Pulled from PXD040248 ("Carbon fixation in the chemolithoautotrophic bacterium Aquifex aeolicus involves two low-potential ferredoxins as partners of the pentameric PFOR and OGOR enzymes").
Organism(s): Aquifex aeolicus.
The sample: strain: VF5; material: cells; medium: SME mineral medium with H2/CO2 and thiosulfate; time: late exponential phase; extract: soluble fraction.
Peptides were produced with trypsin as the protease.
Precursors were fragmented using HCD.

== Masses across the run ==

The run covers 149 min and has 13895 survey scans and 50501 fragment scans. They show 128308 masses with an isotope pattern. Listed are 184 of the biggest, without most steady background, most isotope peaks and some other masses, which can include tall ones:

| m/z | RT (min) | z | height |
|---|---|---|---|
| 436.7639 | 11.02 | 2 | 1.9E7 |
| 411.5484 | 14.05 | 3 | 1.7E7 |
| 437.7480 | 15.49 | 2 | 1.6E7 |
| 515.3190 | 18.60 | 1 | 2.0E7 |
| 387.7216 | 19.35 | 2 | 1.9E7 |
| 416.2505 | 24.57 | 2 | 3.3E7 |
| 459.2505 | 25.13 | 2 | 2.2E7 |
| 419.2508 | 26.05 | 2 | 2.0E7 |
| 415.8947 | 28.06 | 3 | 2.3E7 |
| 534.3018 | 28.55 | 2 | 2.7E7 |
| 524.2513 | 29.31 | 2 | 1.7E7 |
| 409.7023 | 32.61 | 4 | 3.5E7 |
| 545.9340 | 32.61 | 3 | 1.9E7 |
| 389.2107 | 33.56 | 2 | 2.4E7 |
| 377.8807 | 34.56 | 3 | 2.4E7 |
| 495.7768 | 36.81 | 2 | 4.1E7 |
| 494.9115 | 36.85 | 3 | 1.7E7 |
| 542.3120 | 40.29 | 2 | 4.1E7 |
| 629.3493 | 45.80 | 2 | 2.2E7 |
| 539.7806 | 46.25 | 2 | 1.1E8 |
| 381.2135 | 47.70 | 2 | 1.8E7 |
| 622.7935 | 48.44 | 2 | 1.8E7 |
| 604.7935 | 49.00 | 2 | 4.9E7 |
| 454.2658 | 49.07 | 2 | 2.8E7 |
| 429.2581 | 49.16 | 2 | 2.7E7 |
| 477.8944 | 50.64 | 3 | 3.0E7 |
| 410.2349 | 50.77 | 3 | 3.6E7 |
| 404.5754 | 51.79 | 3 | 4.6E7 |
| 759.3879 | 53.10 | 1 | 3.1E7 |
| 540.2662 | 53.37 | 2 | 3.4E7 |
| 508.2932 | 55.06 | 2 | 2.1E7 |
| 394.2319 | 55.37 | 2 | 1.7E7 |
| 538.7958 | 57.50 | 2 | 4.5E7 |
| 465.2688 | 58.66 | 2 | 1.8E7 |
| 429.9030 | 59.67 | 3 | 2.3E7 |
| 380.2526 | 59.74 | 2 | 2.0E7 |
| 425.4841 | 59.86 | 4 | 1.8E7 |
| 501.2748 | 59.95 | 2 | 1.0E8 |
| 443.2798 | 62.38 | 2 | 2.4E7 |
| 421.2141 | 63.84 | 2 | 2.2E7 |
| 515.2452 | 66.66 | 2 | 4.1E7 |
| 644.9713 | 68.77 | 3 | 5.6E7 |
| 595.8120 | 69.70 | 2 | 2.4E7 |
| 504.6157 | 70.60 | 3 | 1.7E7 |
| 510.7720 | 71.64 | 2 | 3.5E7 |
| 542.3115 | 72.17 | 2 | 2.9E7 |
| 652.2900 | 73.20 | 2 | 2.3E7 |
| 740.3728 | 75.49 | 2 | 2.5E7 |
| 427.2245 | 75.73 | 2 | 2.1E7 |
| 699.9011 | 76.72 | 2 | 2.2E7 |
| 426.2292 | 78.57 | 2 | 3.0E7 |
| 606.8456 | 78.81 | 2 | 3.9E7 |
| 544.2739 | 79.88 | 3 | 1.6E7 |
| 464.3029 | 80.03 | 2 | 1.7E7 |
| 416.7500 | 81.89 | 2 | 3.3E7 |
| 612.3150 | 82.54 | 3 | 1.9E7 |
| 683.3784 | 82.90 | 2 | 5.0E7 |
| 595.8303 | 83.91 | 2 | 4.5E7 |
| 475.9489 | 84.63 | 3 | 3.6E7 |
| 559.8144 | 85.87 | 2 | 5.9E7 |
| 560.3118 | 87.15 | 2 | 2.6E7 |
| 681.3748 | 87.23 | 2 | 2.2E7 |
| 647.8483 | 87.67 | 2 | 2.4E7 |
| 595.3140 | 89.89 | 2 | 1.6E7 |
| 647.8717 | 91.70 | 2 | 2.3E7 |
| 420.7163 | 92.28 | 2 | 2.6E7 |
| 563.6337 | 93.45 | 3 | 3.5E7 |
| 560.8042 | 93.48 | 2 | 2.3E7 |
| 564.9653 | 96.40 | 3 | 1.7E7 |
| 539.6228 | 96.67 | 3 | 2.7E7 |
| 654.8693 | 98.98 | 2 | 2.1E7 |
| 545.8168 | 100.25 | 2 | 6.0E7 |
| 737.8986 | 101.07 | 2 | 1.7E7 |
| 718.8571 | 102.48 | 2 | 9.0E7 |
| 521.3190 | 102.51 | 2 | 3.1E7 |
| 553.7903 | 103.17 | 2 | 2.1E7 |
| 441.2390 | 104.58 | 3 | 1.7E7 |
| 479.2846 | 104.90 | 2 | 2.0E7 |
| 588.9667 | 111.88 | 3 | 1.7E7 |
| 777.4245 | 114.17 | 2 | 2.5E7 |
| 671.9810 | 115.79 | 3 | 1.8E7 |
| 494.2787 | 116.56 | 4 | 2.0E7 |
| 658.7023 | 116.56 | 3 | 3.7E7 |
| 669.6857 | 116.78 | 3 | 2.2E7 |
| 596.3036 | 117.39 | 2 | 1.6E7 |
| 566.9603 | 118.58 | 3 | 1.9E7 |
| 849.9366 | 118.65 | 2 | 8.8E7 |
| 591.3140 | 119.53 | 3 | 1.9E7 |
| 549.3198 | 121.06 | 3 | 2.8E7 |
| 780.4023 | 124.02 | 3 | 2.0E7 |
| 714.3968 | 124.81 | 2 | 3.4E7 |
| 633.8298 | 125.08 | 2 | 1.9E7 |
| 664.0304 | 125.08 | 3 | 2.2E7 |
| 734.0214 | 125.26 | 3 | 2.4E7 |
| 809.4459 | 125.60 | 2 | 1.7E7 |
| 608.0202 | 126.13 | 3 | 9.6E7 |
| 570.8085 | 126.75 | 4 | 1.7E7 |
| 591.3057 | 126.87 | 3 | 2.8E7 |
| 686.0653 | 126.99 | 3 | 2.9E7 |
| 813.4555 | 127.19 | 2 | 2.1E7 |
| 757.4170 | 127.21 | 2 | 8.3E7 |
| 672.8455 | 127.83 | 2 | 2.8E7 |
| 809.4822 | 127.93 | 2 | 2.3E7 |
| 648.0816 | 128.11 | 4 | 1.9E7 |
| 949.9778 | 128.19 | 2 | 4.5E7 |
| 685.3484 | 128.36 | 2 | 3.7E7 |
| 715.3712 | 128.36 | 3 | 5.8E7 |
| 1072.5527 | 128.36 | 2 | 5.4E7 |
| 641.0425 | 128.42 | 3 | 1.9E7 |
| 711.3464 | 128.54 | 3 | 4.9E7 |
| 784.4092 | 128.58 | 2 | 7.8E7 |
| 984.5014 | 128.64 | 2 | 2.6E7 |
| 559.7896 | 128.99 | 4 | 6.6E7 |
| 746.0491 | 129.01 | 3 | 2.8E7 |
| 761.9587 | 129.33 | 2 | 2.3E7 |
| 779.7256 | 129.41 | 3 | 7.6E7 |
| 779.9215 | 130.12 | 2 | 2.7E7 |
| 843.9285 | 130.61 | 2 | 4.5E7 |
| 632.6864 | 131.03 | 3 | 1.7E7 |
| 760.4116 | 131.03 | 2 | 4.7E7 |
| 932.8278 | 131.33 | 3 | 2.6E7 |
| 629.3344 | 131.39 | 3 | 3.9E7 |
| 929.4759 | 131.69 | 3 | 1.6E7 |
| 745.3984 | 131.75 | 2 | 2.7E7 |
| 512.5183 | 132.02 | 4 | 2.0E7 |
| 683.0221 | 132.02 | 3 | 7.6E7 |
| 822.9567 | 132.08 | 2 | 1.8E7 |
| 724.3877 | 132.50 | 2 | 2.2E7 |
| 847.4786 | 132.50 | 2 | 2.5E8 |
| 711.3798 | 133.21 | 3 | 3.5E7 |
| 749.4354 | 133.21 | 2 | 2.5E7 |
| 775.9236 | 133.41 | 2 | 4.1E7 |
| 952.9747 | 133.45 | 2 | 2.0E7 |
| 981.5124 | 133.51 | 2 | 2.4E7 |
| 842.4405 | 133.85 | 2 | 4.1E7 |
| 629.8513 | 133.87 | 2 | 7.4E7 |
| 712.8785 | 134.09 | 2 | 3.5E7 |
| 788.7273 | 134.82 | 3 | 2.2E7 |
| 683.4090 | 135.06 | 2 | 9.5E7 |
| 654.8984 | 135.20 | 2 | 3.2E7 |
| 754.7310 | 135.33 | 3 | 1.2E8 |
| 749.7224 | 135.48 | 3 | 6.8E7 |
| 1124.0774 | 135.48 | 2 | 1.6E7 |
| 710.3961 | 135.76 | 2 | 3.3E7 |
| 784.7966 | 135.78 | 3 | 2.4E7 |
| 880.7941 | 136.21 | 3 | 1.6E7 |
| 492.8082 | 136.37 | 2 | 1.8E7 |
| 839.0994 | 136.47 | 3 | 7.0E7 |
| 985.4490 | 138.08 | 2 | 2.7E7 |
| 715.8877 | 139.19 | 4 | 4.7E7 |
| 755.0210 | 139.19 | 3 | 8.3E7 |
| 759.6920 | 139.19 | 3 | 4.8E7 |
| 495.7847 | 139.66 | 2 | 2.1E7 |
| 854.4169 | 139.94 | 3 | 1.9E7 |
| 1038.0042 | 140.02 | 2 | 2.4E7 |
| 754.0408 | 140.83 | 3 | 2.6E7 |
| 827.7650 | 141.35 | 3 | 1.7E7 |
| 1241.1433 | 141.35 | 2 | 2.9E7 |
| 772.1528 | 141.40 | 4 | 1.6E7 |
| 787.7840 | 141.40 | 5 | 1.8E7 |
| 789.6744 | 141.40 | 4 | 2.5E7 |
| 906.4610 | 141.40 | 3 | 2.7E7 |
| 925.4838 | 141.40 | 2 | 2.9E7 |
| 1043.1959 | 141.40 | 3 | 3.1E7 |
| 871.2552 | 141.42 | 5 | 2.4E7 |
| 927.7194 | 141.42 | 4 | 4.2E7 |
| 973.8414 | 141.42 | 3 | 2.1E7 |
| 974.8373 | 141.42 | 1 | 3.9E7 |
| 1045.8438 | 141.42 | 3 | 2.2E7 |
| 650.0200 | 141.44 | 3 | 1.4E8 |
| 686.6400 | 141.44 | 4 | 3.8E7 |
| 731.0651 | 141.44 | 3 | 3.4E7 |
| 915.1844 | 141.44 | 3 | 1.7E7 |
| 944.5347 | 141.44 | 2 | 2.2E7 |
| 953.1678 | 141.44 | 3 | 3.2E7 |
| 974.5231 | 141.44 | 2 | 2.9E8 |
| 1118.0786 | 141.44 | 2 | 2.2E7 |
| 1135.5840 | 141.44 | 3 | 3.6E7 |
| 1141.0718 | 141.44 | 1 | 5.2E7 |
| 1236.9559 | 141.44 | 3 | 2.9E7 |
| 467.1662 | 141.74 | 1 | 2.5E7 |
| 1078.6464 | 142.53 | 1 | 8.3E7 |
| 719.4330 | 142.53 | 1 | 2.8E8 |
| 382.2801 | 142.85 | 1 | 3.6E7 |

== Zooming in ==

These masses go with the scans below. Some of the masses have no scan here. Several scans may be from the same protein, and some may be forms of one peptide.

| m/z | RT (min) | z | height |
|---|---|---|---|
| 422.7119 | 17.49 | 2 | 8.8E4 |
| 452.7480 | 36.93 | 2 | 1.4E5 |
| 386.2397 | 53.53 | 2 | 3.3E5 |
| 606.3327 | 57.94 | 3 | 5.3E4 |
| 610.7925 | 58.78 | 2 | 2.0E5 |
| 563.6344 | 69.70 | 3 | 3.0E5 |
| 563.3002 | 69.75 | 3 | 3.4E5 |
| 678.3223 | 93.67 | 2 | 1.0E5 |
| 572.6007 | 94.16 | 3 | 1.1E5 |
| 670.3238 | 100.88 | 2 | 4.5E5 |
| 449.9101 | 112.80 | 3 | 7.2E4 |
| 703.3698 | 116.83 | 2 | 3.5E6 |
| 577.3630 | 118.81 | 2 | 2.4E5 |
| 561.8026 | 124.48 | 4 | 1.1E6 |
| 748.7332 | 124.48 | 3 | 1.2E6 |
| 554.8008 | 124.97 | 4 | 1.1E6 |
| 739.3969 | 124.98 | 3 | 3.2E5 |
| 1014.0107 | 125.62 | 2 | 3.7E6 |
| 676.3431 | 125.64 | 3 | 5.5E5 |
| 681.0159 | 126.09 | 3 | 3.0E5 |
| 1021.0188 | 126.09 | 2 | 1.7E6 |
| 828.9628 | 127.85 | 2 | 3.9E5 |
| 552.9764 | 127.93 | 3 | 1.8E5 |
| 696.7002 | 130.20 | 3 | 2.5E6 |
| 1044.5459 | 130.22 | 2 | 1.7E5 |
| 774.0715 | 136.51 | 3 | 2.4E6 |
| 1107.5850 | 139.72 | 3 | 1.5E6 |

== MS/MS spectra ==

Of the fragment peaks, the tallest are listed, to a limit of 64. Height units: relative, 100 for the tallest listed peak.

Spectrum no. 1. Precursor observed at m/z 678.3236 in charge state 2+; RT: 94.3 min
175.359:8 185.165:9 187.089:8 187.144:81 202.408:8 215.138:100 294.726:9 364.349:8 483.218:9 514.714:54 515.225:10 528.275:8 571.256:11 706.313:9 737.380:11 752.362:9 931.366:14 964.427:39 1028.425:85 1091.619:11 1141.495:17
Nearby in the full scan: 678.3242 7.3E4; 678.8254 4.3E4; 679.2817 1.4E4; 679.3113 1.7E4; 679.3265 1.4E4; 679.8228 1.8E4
Rank 1: TLLPDM(ox)EETYK (fairly confident)
From: Thiazole synthase (thiG, O67926)
Fragment assignments:
  215.138 b2
  1028.425 y8
  187.144 a2
  514.714 y8^2
  964.427 y8-CH4SO
  1141.495 y9
  931.366 y7
  571.256 y9^2

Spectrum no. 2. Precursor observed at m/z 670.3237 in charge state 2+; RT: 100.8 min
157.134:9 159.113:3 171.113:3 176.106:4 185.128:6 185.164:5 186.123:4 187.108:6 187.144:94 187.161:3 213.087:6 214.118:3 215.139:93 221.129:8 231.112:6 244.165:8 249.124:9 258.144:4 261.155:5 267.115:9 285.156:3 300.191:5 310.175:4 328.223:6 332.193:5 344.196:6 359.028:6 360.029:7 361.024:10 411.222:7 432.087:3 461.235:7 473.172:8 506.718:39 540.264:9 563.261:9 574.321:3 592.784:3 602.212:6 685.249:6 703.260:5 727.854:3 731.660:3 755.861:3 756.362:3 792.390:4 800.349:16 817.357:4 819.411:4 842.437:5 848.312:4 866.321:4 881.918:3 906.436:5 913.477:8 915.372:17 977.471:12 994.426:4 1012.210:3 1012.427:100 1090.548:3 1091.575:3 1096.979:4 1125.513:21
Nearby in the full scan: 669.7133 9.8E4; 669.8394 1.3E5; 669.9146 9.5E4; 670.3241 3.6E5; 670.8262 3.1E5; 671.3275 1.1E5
Compared with scan 1, the neutral mass is about 16.00 Da lighter. The peaks in common include that scan's b2. Shifted by that mass, divided by the ion's charge: that scan's y7 to 915.372, y8 to 1012.427, y8^2 to 506.718, y9 to 1125.513, y9^2 to 563.261.
Rank 1: TLLPDMEETYK (confident)
From: Thiazole synthase (thiG, O67926)
Fragment assignments:
  1012.427 y8
  187.144 a2
  215.139 b2
  506.718 y8^2
  1125.513 y9
  915.372 y7
  800.349 y6
  563.261 y9^2
  540.264 y4
  473.172 internal PDME
  411.222 y3
  213.087 internal PD
  328.223 b3
  602.212 internal PDMEE
  703.260 internal PDMEET
  310.175 y2
  994.426 y8-H2O
Another precursor seems to contribute: FTIANM(ox)AIEAGGK, charge 2, m/z 669.84; its peaks: b2 249.124, y3 261.155, y4 332.193, y5 461.235, y6 574.321, y8 792.390, y9 906.436, y10 977.471, y11 1090.548

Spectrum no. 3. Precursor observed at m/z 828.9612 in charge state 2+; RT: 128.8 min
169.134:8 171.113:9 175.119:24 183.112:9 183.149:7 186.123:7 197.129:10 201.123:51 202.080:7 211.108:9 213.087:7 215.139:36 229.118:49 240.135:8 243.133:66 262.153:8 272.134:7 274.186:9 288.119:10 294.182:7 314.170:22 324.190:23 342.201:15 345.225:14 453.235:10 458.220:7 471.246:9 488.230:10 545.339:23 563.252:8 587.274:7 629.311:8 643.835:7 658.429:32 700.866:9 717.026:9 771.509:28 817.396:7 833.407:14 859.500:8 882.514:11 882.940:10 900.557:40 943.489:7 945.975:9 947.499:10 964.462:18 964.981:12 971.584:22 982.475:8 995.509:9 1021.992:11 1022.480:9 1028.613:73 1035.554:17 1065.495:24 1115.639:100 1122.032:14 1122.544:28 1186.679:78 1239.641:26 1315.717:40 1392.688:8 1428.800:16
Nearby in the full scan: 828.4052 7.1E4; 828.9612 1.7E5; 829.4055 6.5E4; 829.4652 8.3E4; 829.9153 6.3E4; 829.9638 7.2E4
Rank 1: EVLEASGAEIITVAVR (confident)
From: Thiazole synthase (thiG, O67926)
Fragment assignments:
  1115.639 y11
  1186.679 y12
  1028.613 y10
  243.133 internal LE
  201.123 a2
  229.118 b2
  900.557 y8
  1315.717 y13
  215.139 internal IT
  658.429 y6
  771.509 y7
  175.119 y1
  545.339 y5
  324.190 b3-H2O
  314.170 internal LEA
  971.584 y9
  1428.800 y14
  342.201 b3
  345.225 y3
  288.119 internal EAS
  197.129 internal IT-H2O
  453.235 b4-H2O
  274.186 y2
  471.246 b4
  171.113 internal VA
  211.108 b2-H2O
  629.311 b6

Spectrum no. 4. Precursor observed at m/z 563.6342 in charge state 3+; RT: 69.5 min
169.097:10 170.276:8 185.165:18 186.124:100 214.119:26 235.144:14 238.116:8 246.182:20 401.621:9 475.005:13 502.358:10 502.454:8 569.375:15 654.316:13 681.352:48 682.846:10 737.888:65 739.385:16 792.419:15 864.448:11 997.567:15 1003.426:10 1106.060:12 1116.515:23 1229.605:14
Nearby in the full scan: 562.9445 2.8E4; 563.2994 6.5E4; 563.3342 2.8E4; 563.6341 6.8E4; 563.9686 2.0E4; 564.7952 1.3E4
Rank 1: NVITSERPSTEDIVK isolated at M+1 (tentative)
From: Uroporphyrinogen-III synthase (aq_1771, O67647), if the peptide is right
Fragment assignments:
  186.124 a2
  737.888 y13^2
  681.352 y12^2
  214.119 b2
  246.182 y2

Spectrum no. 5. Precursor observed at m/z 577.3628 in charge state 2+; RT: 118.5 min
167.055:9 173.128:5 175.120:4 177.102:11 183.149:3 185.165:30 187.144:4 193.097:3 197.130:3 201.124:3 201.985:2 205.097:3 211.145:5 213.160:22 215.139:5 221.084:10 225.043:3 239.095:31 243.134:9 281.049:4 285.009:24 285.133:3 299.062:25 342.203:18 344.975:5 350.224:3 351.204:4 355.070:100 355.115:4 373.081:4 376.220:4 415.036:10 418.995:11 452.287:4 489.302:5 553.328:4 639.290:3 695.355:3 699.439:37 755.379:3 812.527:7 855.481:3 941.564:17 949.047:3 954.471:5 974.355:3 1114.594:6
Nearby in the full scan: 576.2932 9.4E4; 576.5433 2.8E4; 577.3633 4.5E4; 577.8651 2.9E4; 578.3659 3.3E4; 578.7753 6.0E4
Rank 1: VLELPLIQTK (confident)
From: Uroporphyrinogen-III synthase (aq_1771, O67647)
Fragment assignments:
  699.439 y6
  185.165 a2
  213.160 b2
  342.203 b3
  941.564 y8
  812.527 y7
  489.302 y4
  376.220 y3
  452.287 internal PLIQ
  350.224 y6^2

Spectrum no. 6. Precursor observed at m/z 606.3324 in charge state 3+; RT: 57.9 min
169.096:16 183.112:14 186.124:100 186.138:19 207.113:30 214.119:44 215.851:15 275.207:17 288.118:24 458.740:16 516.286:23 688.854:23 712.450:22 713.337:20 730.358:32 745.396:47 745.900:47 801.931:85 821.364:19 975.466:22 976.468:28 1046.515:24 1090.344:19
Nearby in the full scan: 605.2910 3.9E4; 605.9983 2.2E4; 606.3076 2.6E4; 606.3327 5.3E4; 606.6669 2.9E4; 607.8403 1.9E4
Rank 1: NVITSERPSTEDIVKK isolated at M+1 (tentative)
From: Uroporphyrinogen-III synthase (aq_1771, O67647), if the peptide is right
Fragment assignments:
  186.124 a2
  801.931 y14^2
  745.900 y13^2 M+1
  745.396 y13^2
  214.119 b2
  713.337 b13-NH3^2
  275.207 y2

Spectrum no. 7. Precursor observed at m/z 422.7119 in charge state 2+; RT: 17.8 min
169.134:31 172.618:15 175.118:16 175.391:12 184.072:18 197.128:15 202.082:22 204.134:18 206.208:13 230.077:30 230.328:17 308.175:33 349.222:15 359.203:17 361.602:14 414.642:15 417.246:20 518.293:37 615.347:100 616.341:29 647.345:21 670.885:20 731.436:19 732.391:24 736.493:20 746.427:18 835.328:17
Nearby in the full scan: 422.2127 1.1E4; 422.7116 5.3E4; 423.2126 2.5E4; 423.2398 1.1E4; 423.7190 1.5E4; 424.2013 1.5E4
Rank 1: NDPTLER (confident)
From: Uncharacterized protein (aq_159, O66549)
Fragment assignments:
  615.347 y5
  518.293 y4
  308.175 y5^2
  230.077 b2
  202.082 a2
  417.246 y3
  175.118 y1

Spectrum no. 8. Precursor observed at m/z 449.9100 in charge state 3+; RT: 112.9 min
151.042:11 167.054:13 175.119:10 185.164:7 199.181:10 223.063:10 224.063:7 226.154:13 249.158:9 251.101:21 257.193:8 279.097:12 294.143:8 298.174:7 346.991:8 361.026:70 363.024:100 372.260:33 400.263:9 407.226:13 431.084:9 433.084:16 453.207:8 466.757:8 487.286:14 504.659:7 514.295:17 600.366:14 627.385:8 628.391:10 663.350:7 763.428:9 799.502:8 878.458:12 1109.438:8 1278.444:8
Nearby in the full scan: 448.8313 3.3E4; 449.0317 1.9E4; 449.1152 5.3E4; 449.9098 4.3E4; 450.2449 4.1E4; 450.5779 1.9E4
Rank 1: ENLLDYIDPKK (confident)
From: Thiazole synthase (thiG, O67926)
Fragment assignments:
  372.260 y3
  600.366 y5
  487.286 y4
  878.458 y7
  763.428 y6

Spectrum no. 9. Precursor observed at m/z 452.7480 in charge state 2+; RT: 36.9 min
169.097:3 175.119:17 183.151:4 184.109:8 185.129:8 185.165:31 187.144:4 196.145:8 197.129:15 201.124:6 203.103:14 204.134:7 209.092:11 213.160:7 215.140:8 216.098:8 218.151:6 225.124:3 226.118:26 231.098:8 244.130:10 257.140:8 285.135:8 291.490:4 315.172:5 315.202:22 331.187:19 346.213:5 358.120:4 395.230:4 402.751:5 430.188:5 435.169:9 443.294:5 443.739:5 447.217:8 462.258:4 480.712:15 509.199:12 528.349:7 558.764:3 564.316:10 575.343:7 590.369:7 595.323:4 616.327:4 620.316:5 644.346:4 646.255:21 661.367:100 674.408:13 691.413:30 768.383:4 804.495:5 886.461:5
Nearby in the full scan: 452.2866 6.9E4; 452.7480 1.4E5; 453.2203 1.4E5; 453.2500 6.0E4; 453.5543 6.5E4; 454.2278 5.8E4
Rank 1: DKPLFER (tentative)
From: Uroporphyrinogen-III synthase (aq_1771, O67647), if the peptide is right
Fragment assignments:
  661.367 y5
  226.118 b2-H2O
  331.187 y5^2
  175.119 y1
  244.130 b2
  564.316 y4
  443.739 parent-H2O^2
  644.346 y5-NH3
  395.230 y6^2

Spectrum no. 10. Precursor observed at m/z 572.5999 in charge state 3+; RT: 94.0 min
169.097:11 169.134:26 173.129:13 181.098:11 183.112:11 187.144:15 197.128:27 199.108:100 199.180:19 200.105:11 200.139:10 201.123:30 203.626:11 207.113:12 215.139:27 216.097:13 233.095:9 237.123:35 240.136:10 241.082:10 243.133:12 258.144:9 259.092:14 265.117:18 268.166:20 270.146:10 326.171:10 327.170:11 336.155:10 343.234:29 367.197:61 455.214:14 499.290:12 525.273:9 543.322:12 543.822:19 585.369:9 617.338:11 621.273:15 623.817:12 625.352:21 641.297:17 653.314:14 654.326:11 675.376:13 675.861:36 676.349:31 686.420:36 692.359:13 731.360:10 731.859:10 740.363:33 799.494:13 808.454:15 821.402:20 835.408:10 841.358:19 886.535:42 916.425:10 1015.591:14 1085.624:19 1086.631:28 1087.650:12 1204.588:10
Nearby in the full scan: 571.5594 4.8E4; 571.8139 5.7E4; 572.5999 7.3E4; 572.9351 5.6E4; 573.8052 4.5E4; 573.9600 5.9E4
Rank 1: none found

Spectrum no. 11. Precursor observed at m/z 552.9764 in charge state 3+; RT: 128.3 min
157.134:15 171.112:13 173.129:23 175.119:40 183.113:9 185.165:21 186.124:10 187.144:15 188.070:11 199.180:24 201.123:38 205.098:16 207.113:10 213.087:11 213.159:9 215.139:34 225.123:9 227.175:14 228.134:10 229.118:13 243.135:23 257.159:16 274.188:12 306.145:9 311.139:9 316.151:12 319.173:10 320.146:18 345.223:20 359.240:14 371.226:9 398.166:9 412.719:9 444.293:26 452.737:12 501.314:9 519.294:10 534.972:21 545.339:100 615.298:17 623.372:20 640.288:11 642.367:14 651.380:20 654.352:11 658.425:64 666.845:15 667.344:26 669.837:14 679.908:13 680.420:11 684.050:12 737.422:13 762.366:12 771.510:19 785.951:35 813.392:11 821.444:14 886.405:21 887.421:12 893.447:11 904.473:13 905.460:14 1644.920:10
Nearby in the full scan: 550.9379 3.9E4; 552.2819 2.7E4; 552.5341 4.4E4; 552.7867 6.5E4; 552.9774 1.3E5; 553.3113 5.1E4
The same neutral mass as scan 3, at another charge. Shared peaks include that scan's b2, y1, y2, y3, y5, y6 and y7.
Rank 1: EVLEASGAEIITVAVR (confident)
From: Thiazole synthase (thiG, O67926)
Fragment assignments:
  545.339 y5
  658.425 y6
  175.119 y1
  201.123 a2
  444.293 y4
  345.223 y3
  771.510 y7
  257.159 y2-NH3
  229.118 b2
  274.188 y2
  371.226 internal TVAV

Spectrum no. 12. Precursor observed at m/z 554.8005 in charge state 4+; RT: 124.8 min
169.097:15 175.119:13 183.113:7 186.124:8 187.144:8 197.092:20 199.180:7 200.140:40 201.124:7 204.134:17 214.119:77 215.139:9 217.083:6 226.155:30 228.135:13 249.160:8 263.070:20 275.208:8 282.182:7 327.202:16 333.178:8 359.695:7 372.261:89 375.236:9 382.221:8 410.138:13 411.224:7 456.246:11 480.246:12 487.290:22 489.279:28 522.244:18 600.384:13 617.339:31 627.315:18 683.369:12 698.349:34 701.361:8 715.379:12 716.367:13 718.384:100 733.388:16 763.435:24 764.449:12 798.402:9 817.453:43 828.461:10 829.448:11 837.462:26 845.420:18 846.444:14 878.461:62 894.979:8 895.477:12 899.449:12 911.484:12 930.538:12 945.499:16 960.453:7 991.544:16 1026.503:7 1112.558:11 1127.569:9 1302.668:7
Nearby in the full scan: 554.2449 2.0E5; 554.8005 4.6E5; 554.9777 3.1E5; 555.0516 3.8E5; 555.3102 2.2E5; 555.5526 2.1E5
Against scan 8, this peptide measures about 868.46 Da heavier. The peaks in common include that scan's y3, y4, y6 and y7.
Rank 1: VNITDPTKENLLDYIDPKK (confident)
From: Thiazole synthase (thiG, O67926)
Fragment assignments:
  372.261 y3
  214.119 b2
  878.461 y7
  200.140 internal NI-CO
  226.155 internal PK
  837.462 y14^2
  763.435 y6
  487.290 y4
  197.092 b2-NH3
  945.499 y16^2
  991.544 y8
  327.202 b3
  228.135 internal NI
  895.477 y15^2 M+1
  683.369 internal PTKENL
  1112.558 b10
  456.246 internal PTKE
  828.461 y14-H2O^2
  215.139 internal IT
  186.124 a2
  894.979 y15^2
  275.208 y2
  382.221 y6^2
  187.144 internal IT-CO
  411.224 b4-NH3
  217.083 internal TD

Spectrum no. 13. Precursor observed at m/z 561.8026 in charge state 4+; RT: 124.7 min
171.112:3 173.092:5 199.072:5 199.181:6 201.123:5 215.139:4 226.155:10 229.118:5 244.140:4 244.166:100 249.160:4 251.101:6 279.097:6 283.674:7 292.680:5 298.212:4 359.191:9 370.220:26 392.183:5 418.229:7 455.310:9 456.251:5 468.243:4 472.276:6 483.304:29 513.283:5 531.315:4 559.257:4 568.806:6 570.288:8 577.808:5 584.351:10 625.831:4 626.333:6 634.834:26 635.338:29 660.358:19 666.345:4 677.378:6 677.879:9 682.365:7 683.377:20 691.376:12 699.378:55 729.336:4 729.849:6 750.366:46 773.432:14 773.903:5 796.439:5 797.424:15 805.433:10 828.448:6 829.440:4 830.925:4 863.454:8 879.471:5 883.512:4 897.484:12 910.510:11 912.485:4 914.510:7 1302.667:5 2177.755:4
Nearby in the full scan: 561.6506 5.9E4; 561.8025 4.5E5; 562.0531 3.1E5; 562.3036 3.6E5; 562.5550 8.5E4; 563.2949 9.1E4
Rank 1: RVNITDPTKENLLDYIDPK (confident)
From: Thiazole synthase (thiG, O67926)
Fragment assignments:
  244.166 y2
  699.378 b6
  750.366 y6
  635.338 y5
  483.304 b4
  634.834 b11^2
  370.220 b3
  683.377 internal PTKENL
  897.484 b8
  691.376 b12^2
  226.155 y2-H2O
  584.351 b5
  805.433 b14^2
  359.191 y3
  455.310 a4
  570.288 internal PTKEN
  863.454 y7
  283.674 b5-H2O^2
  568.806 b10-H2O^2
  251.101 internal DY-CO
  279.097 internal DY
  472.276 y4
  392.183 internal LDY
  201.123 internal LD-CO
  879.471 b8-H2O
  796.439 b7
  229.118 internal LD
  292.680 b5^2
  577.808 b10^2
  215.139 internal IT
  830.925 y14^2
  625.831 b11-H2O^2

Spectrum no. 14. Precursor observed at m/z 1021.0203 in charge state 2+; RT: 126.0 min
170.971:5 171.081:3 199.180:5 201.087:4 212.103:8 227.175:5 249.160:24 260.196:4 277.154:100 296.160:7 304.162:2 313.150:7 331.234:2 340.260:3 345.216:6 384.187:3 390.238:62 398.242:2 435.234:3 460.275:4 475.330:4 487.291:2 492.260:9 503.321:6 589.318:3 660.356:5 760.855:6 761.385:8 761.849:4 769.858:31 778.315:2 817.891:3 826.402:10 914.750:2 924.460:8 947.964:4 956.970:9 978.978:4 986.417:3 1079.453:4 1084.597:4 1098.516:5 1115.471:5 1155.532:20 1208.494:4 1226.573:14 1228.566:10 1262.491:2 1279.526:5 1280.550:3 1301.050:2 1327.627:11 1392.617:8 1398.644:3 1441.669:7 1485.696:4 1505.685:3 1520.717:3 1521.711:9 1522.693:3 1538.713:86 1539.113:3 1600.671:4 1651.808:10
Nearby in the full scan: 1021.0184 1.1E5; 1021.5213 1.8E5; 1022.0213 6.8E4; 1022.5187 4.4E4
Rank 1: YLILPNTAGC(pam)YTAEEAIK (fairly confident)
From: Thiazole synthase (thiG, O67926)
Fragment assignments:
  277.154 b2
  1538.713 y14
  390.238 b3
  769.858 y14^2
  249.160 a2
  1155.532 y10
  1226.573 y11
  1327.627 y12
  1651.808 y15
  826.402 y15^2
  924.460 y8
  212.103 internal PN
  313.150 internal PNT
  1441.669 y13
  760.855 y14-H2O^2
  503.321 b4
  227.175 internal LI
  1098.516 y9
  199.180 internal LI-CO
  660.356 y6
  201.087 internal AE
  475.330 a4
  260.196 y2
  460.275 y4
  1520.717 y14-H2O
  384.187 internal PNTA
  589.318 y5
  817.891 y15-NH3^2
  340.260 internal LIL
  331.234 y3

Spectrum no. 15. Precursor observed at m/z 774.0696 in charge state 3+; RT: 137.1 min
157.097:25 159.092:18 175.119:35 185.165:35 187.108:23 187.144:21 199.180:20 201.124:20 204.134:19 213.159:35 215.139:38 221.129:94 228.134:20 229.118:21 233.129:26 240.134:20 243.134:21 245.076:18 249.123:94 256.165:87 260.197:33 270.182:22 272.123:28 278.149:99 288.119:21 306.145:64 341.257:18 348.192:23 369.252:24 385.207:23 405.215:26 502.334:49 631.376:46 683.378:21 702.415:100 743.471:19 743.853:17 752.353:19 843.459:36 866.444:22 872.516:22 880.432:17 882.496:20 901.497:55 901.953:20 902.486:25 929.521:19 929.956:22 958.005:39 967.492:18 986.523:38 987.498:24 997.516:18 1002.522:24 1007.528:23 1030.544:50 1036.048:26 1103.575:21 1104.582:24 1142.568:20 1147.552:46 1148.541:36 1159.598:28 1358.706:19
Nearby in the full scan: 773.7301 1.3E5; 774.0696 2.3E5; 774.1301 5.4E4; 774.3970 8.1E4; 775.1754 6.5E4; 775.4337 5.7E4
Rank 1: unassigned

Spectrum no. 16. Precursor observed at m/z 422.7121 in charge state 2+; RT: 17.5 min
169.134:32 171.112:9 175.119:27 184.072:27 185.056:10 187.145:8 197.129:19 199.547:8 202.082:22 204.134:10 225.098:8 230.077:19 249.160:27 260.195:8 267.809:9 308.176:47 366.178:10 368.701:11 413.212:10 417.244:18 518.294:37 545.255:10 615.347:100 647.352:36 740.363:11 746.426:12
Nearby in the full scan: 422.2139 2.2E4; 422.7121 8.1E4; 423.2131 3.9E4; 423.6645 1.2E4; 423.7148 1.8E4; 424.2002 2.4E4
Same precursor as scan 7 and at about the same time. The peaks in common include scan 7's b2, y1, y3, y4, y5 and y5^2.
Rank 1: NDPTLER (confident)
From: Uncharacterized protein (aq_159, O66549)
Fragment assignments:
  615.347 y5
  308.176 y5^2
  518.294 y4
  175.119 y1
  202.082 a2
  230.077 b2
  417.244 y3

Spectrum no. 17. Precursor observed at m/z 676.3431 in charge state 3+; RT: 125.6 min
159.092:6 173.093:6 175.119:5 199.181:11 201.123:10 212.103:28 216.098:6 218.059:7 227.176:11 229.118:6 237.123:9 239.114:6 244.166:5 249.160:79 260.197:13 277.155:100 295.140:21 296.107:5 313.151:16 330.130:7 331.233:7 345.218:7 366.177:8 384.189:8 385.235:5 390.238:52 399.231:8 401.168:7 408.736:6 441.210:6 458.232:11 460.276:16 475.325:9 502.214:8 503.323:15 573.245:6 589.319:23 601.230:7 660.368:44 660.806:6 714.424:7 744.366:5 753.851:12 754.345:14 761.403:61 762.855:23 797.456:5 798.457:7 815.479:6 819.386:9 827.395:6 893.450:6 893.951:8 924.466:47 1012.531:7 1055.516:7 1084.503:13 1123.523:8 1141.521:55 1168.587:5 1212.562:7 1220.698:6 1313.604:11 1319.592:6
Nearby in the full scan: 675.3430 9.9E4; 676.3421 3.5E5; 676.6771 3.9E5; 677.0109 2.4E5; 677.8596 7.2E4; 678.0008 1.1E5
Relative to scan 14, this peptide measures about 14.02 Da lighter. Shared peaks include scan 14's b2, b3, b4, y2, y3, y4, y5 and y8. Shifted by that mass, divided by the ion's charge: that scan's y9 to 1084.503, y10 to 1141.521, y11 to 1212.562, y12 to 1313.604, y14^2 to 762.855.
Rank 1: YLILPNTAGC(cam)YTAEEAIK (confident)
From: Thiazole synthase (thiG, O67926)
Fragment assignments:
  277.155 b2
  249.160 a2
  761.403 y7
  1141.521 y10
  390.238 b3
  924.466 y8
  212.103 internal PN
  589.319 y5
  762.855 y14^2
  295.140 internal PNT-H2O
  313.151 internal PNT
  460.276 y4
  503.323 b4
  754.345 y14-NH3^2
  260.197 y2
  1084.503 y9
  753.851 y14-H2O^2
  199.181 internal LI-CO
  227.176 internal LI
  1313.604 y12
  475.325 a4
  819.386 y15^2
  384.189 internal PNTA
  401.168 internal AEEA
  331.233 y3
  714.424 b6
  1212.562 y11
  218.059 internal GC(cam)
  330.130 internal AEE
  441.210 internal PNTAG
  216.098 internal NT
  173.093 internal TA
  797.456 b7-H2O

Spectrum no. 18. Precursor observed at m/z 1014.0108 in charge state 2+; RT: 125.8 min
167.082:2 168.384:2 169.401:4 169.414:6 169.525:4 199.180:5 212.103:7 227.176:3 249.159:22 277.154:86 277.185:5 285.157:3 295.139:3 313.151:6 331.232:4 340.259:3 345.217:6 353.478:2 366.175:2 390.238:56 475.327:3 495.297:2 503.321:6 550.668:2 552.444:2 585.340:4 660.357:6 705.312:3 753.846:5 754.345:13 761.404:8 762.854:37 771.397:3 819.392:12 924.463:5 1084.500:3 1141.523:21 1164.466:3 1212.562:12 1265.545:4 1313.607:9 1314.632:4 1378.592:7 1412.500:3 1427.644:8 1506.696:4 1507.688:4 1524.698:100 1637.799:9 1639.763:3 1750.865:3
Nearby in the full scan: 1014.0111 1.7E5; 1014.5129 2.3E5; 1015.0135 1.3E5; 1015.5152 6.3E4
The same neutral mass as scan 17, at another charge and at about the same time. Shared peaks include scan 17's y7, y8, y9, y10, y11, y12, y14^2 and y15^2.
Rank 1: YLILPNTAGC(cam)YTAEEAIK (confident)
From: Thiazole synthase (thiG, O67926)
Fragment assignments:
  1524.698 y14
  277.154 b2
  390.238 b3
  762.854 y14^2
  249.159 a2
  1141.523 y10
  754.345 y14-NH3^2
  819.392 y15^2
  1212.562 y11
  1313.607 y12
  1637.799 y15
  761.404 y7
  1427.644 y13
  212.103 internal PN
  313.151 internal PNT
  660.357 y6
  503.321 b4
  753.846 y14-H2O^2
  924.463 y8
  199.180 internal LI-CO
  1507.688 y14-NH3
  1506.696 y14-H2O
  331.232 y3
  1084.500 y9
  340.259 internal LIL
  475.327 a4
  1750.865 y16
  295.139 internal PNT-H2O
  705.312 y13-H2O^2
  227.176 internal LI

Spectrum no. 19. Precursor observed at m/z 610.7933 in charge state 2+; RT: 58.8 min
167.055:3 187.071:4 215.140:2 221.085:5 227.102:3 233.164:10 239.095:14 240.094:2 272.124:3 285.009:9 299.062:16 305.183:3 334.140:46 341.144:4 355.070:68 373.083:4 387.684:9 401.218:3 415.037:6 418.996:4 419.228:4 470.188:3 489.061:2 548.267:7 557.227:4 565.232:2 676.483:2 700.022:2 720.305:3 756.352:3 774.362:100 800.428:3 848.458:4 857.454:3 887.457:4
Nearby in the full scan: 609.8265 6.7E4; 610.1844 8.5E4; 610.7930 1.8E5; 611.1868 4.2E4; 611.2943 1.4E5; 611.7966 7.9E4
Rank 1: ADFIPENESAK (confident)
From: Uroporphyrinogen-III synthase (aq_1771, O67647)
Fragment assignments:
  774.362 y7
  334.140 b3
  387.684 y7^2
  548.267 y5
  187.071 b2
  341.144 internal PEN
  756.352 y7-H2O
  227.102 internal PE
  470.188 internal PENE
  305.183 y3

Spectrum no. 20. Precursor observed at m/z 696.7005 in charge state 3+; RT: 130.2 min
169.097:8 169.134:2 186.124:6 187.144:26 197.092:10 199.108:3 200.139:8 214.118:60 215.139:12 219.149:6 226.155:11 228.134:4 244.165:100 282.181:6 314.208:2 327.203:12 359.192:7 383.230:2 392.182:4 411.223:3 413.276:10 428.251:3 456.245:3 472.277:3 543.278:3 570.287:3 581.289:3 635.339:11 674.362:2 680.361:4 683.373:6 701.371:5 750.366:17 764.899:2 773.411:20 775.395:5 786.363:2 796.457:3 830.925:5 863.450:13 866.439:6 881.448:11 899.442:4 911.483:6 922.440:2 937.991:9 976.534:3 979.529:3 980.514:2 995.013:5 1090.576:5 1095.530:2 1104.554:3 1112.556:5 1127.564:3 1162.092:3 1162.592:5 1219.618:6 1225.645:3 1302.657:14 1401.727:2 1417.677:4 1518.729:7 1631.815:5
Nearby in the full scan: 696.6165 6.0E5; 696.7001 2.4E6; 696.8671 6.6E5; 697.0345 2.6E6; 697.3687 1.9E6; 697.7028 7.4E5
Compared with scan 12, the neutral mass is about 128.09 Da lighter. The peaks in common include that scan's b2, b3 and b10. Shifted by that mass: scan 12's y3 to 244.165 (y2 here), y4 to 359.192 (y3 here), y6 to 635.339 (y5 here), y7 to 750.366 (y6 here), y8 to 863.450 (y7 here).
Rank 1: VNITDPTKENLLDYIDPK (confident)
From: Thiazole synthase (thiG, O67926)
Fragment assignments:
  244.165 y2
  214.118 b2
  187.144 internal IT-CO
  773.411 y13^2
  750.366 y6
  863.450 y7
  215.139 internal IT
  327.203 b3
  881.448 y15^2
  226.155 y2-H2O
  635.339 y5
  197.092 b2-NH3
  937.991 y16^2
  200.139 internal NI-CO
  359.192 y3
  683.373 internal PTKENL
  1219.618 y10
  186.124 a2
  1112.556 b10
  995.013 y17^2
  830.925 y14^2
  1090.576 y9
  228.134 internal NI
  392.182 internal LDY
  543.278 b5
  428.251 b4
  411.223 b4-NH3
  570.287 internal PTKEN
  976.534 y8
  1225.645 b11
  456.245 internal PTKE
  472.277 y4
  199.108 internal PT
  764.899 y13-NH3^2
  674.362 y11^2
  1095.530 b10-NH3

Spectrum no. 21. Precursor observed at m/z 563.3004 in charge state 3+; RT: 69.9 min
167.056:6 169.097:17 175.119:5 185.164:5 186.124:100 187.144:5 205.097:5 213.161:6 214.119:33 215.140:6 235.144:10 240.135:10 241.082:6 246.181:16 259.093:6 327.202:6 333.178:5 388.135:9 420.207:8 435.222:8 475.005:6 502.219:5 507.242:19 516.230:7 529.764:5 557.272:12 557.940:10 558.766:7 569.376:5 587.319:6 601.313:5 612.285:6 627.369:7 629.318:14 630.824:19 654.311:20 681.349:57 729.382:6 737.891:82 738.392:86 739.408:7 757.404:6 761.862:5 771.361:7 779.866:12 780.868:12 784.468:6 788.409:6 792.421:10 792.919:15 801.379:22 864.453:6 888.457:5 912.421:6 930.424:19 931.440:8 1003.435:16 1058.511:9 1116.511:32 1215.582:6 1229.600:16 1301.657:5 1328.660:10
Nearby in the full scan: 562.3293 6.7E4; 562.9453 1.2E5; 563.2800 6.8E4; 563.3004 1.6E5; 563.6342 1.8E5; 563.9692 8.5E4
Rank 1: NVITSERPSTEDIVK (fairly confident)
From: Uroporphyrinogen-III synthase (aq_1771, O67647)
Fragment assignments:
  186.124 a2
  738.392 y13^2 M+1
  737.891 y13^2
  681.349 y12^2
  214.119 b2
  630.824 y11^2
  246.181 y2
  327.202 b3
  729.382 y13-NH3^2

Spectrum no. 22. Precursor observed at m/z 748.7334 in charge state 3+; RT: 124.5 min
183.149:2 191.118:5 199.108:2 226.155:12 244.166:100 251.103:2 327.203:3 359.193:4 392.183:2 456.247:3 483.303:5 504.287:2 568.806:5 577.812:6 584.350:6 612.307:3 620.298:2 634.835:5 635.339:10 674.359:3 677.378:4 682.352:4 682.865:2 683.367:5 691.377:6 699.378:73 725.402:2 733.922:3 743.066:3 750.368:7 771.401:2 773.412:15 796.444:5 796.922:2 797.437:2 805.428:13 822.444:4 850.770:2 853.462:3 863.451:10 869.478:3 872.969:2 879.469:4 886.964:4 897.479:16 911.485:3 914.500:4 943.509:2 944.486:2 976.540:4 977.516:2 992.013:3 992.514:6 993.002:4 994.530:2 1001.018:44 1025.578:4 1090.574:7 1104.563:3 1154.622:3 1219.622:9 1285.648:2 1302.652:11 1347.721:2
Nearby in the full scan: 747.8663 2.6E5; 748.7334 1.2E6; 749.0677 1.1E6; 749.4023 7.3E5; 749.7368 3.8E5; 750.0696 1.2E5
Same neutral mass as scan 13, at another charge and at about the same time. Shared peaks include scan 13's b11^2, b12^2, b14^2, y2, y3, y5, y6 and y7.
Rank 1: RVNITDPTKENLLDYIDPK (confident)
From: Thiazole synthase (thiG, O67926)
Fragment assignments:
  244.166 y2
  699.378 b6
  1001.018 b17^2
  897.479 b8
  773.412 y13^2
  805.428 b14^2
  226.155 y2-H2O
  635.339 y5
  863.451 y7
  1219.622 y10
  1090.574 y9
  750.368 y6
  584.350 b5
  691.377 b12^2
  577.812 b10^2
  992.514 b17-NH3^2
  634.835 b11^2
  483.303 b4
  568.806 b10-H2O^2
  1025.578 b9
  359.193 y3
  682.352 b6-NH3
  879.469 b8-H2O
  886.964 b15^2
  976.540 y8
  743.066 parent-NH3^3
  992.013 b17-H2O^2
  674.359 y11^2
  327.203 internal VNI
  456.247 internal PTKE
  869.478 a8
  1154.622 b10
  392.183 internal LDY
  1347.721 y11
  682.865 b12-NH3^2
  943.509 b16^2
  796.922 b14-NH3^2
  504.287 b9-H2O^2
  199.108 internal PT

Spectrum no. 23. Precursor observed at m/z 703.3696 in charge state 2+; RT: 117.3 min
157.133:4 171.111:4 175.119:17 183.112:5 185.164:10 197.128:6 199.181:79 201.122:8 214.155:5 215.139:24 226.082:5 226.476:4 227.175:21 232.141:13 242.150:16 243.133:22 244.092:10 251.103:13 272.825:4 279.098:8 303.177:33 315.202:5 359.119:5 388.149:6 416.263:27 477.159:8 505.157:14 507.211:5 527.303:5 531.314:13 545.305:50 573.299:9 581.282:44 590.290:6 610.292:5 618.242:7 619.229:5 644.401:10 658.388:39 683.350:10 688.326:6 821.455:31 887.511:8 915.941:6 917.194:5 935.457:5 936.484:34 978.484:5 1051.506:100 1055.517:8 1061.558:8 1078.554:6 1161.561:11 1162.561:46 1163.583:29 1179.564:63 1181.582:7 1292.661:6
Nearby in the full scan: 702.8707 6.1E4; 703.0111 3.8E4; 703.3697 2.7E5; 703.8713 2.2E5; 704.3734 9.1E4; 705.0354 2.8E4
Rank 1: LLQDDYLEIAGR (confident)
From: Thiazole synthase (thiG, O67926)
Fragment assignments:
  1051.506 y9
  199.181 a2
  1179.564 y10
  545.305 y5
  581.282 y10-H2O^2
  658.388 y6
  936.484 y8
  303.177 y3
  821.455 y7
  416.263 y4
  215.139 internal LE-CO
  243.133 internal LE
  227.175 b2
  175.119 y1
  242.150 internal LQ
  232.141 y2
  251.103 internal DY-CO
  1161.561 y10-H2O
  244.092 internal QD
  279.098 internal DY
  1292.661 y11
  590.290 y10^2
  507.211 internal DDYL
  359.119 internal QDD
  214.155 internal LQ-CO

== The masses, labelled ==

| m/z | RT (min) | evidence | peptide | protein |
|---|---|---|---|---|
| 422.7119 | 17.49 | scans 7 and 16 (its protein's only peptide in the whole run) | NDPTLER | Uncharacterized protein (O66549) (rests on one peptide) |
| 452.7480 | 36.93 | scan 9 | DKPLFER (only a guess) | Uroporphyrinogen-III synthase (O67647), if the peptide is right |
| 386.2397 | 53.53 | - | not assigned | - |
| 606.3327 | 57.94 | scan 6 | NVITSERPSTEDIVKK isolated at M+1 (uncertain) | Uroporphyrinogen-III synthase (O67647), if the peptide is right |
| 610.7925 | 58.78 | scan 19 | ADFIPENESAK | Uroporphyrinogen-III synthase (O67647) |
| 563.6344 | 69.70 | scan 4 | NVITSERPSTEDIVK isolated at M+1 (uncertain) | Uroporphyrinogen-III synthase (O67647), if the peptide is right |
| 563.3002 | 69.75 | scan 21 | NVITSERPSTEDIVK | Uroporphyrinogen-III synthase (O67647) |
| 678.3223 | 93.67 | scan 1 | TLLPDM(ox)EETYK | thiG |
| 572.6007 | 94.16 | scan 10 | not assigned | - |
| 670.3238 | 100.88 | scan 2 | TLLPDMEETYK | thiG |
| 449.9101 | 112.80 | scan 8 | ENLLDYIDPKK | thiG |
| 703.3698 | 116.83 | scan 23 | LLQDDYLEIAGR | thiG |
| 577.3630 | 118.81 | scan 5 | VLELPLIQTK | Uroporphyrinogen-III synthase (O67647) |
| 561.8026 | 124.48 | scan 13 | RVNITDPTKENLLDYIDPK | thiG |
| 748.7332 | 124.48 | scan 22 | RVNITDPTKENLLDYIDPK | thiG |
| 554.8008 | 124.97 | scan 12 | VNITDPTKENLLDYIDPKK | thiG |
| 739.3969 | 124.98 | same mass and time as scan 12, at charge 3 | VNITDPTKENLLDYIDPKK | thiG |
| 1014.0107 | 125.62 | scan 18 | YLILPNTAGC(cam)YTAEEAIK | thiG |
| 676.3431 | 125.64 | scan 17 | YLILPNTAGC(cam)YTAEEAIK | thiG |
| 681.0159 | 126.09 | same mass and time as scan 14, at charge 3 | YLILPNTAGC(pam)YTAEEAIK | thiG |
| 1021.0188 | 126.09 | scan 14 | YLILPNTAGC(pam)YTAEEAIK | thiG |
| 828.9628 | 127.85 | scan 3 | EVLEASGAEIITVAVR | thiG |
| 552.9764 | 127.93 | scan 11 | EVLEASGAEIITVAVR | thiG |
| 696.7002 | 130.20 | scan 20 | VNITDPTKENLLDYIDPK | thiG |
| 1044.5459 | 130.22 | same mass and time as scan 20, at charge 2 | VNITDPTKENLLDYIDPK | thiG |
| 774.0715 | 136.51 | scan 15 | not assigned | - |
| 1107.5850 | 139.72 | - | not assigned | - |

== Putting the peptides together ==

- Scans 1, 2, 3, 8, 11, 12, 13, 14, 17, 18, 20, 22 and 23: 8 peptides of Thiazole synthase (thiG, O67926). These scans cover residues 7-18, 39-92 and 116-126 of its 267 residues.
- Scans 5, 19 and 21: 3 peptides of Uroporphyrinogen-III synthase (aq_1771, O67647). These scans cover residues 39-48, 103-113 and 225-239 of its 250 residues. Scans 4, 6 and 9 may belong here too.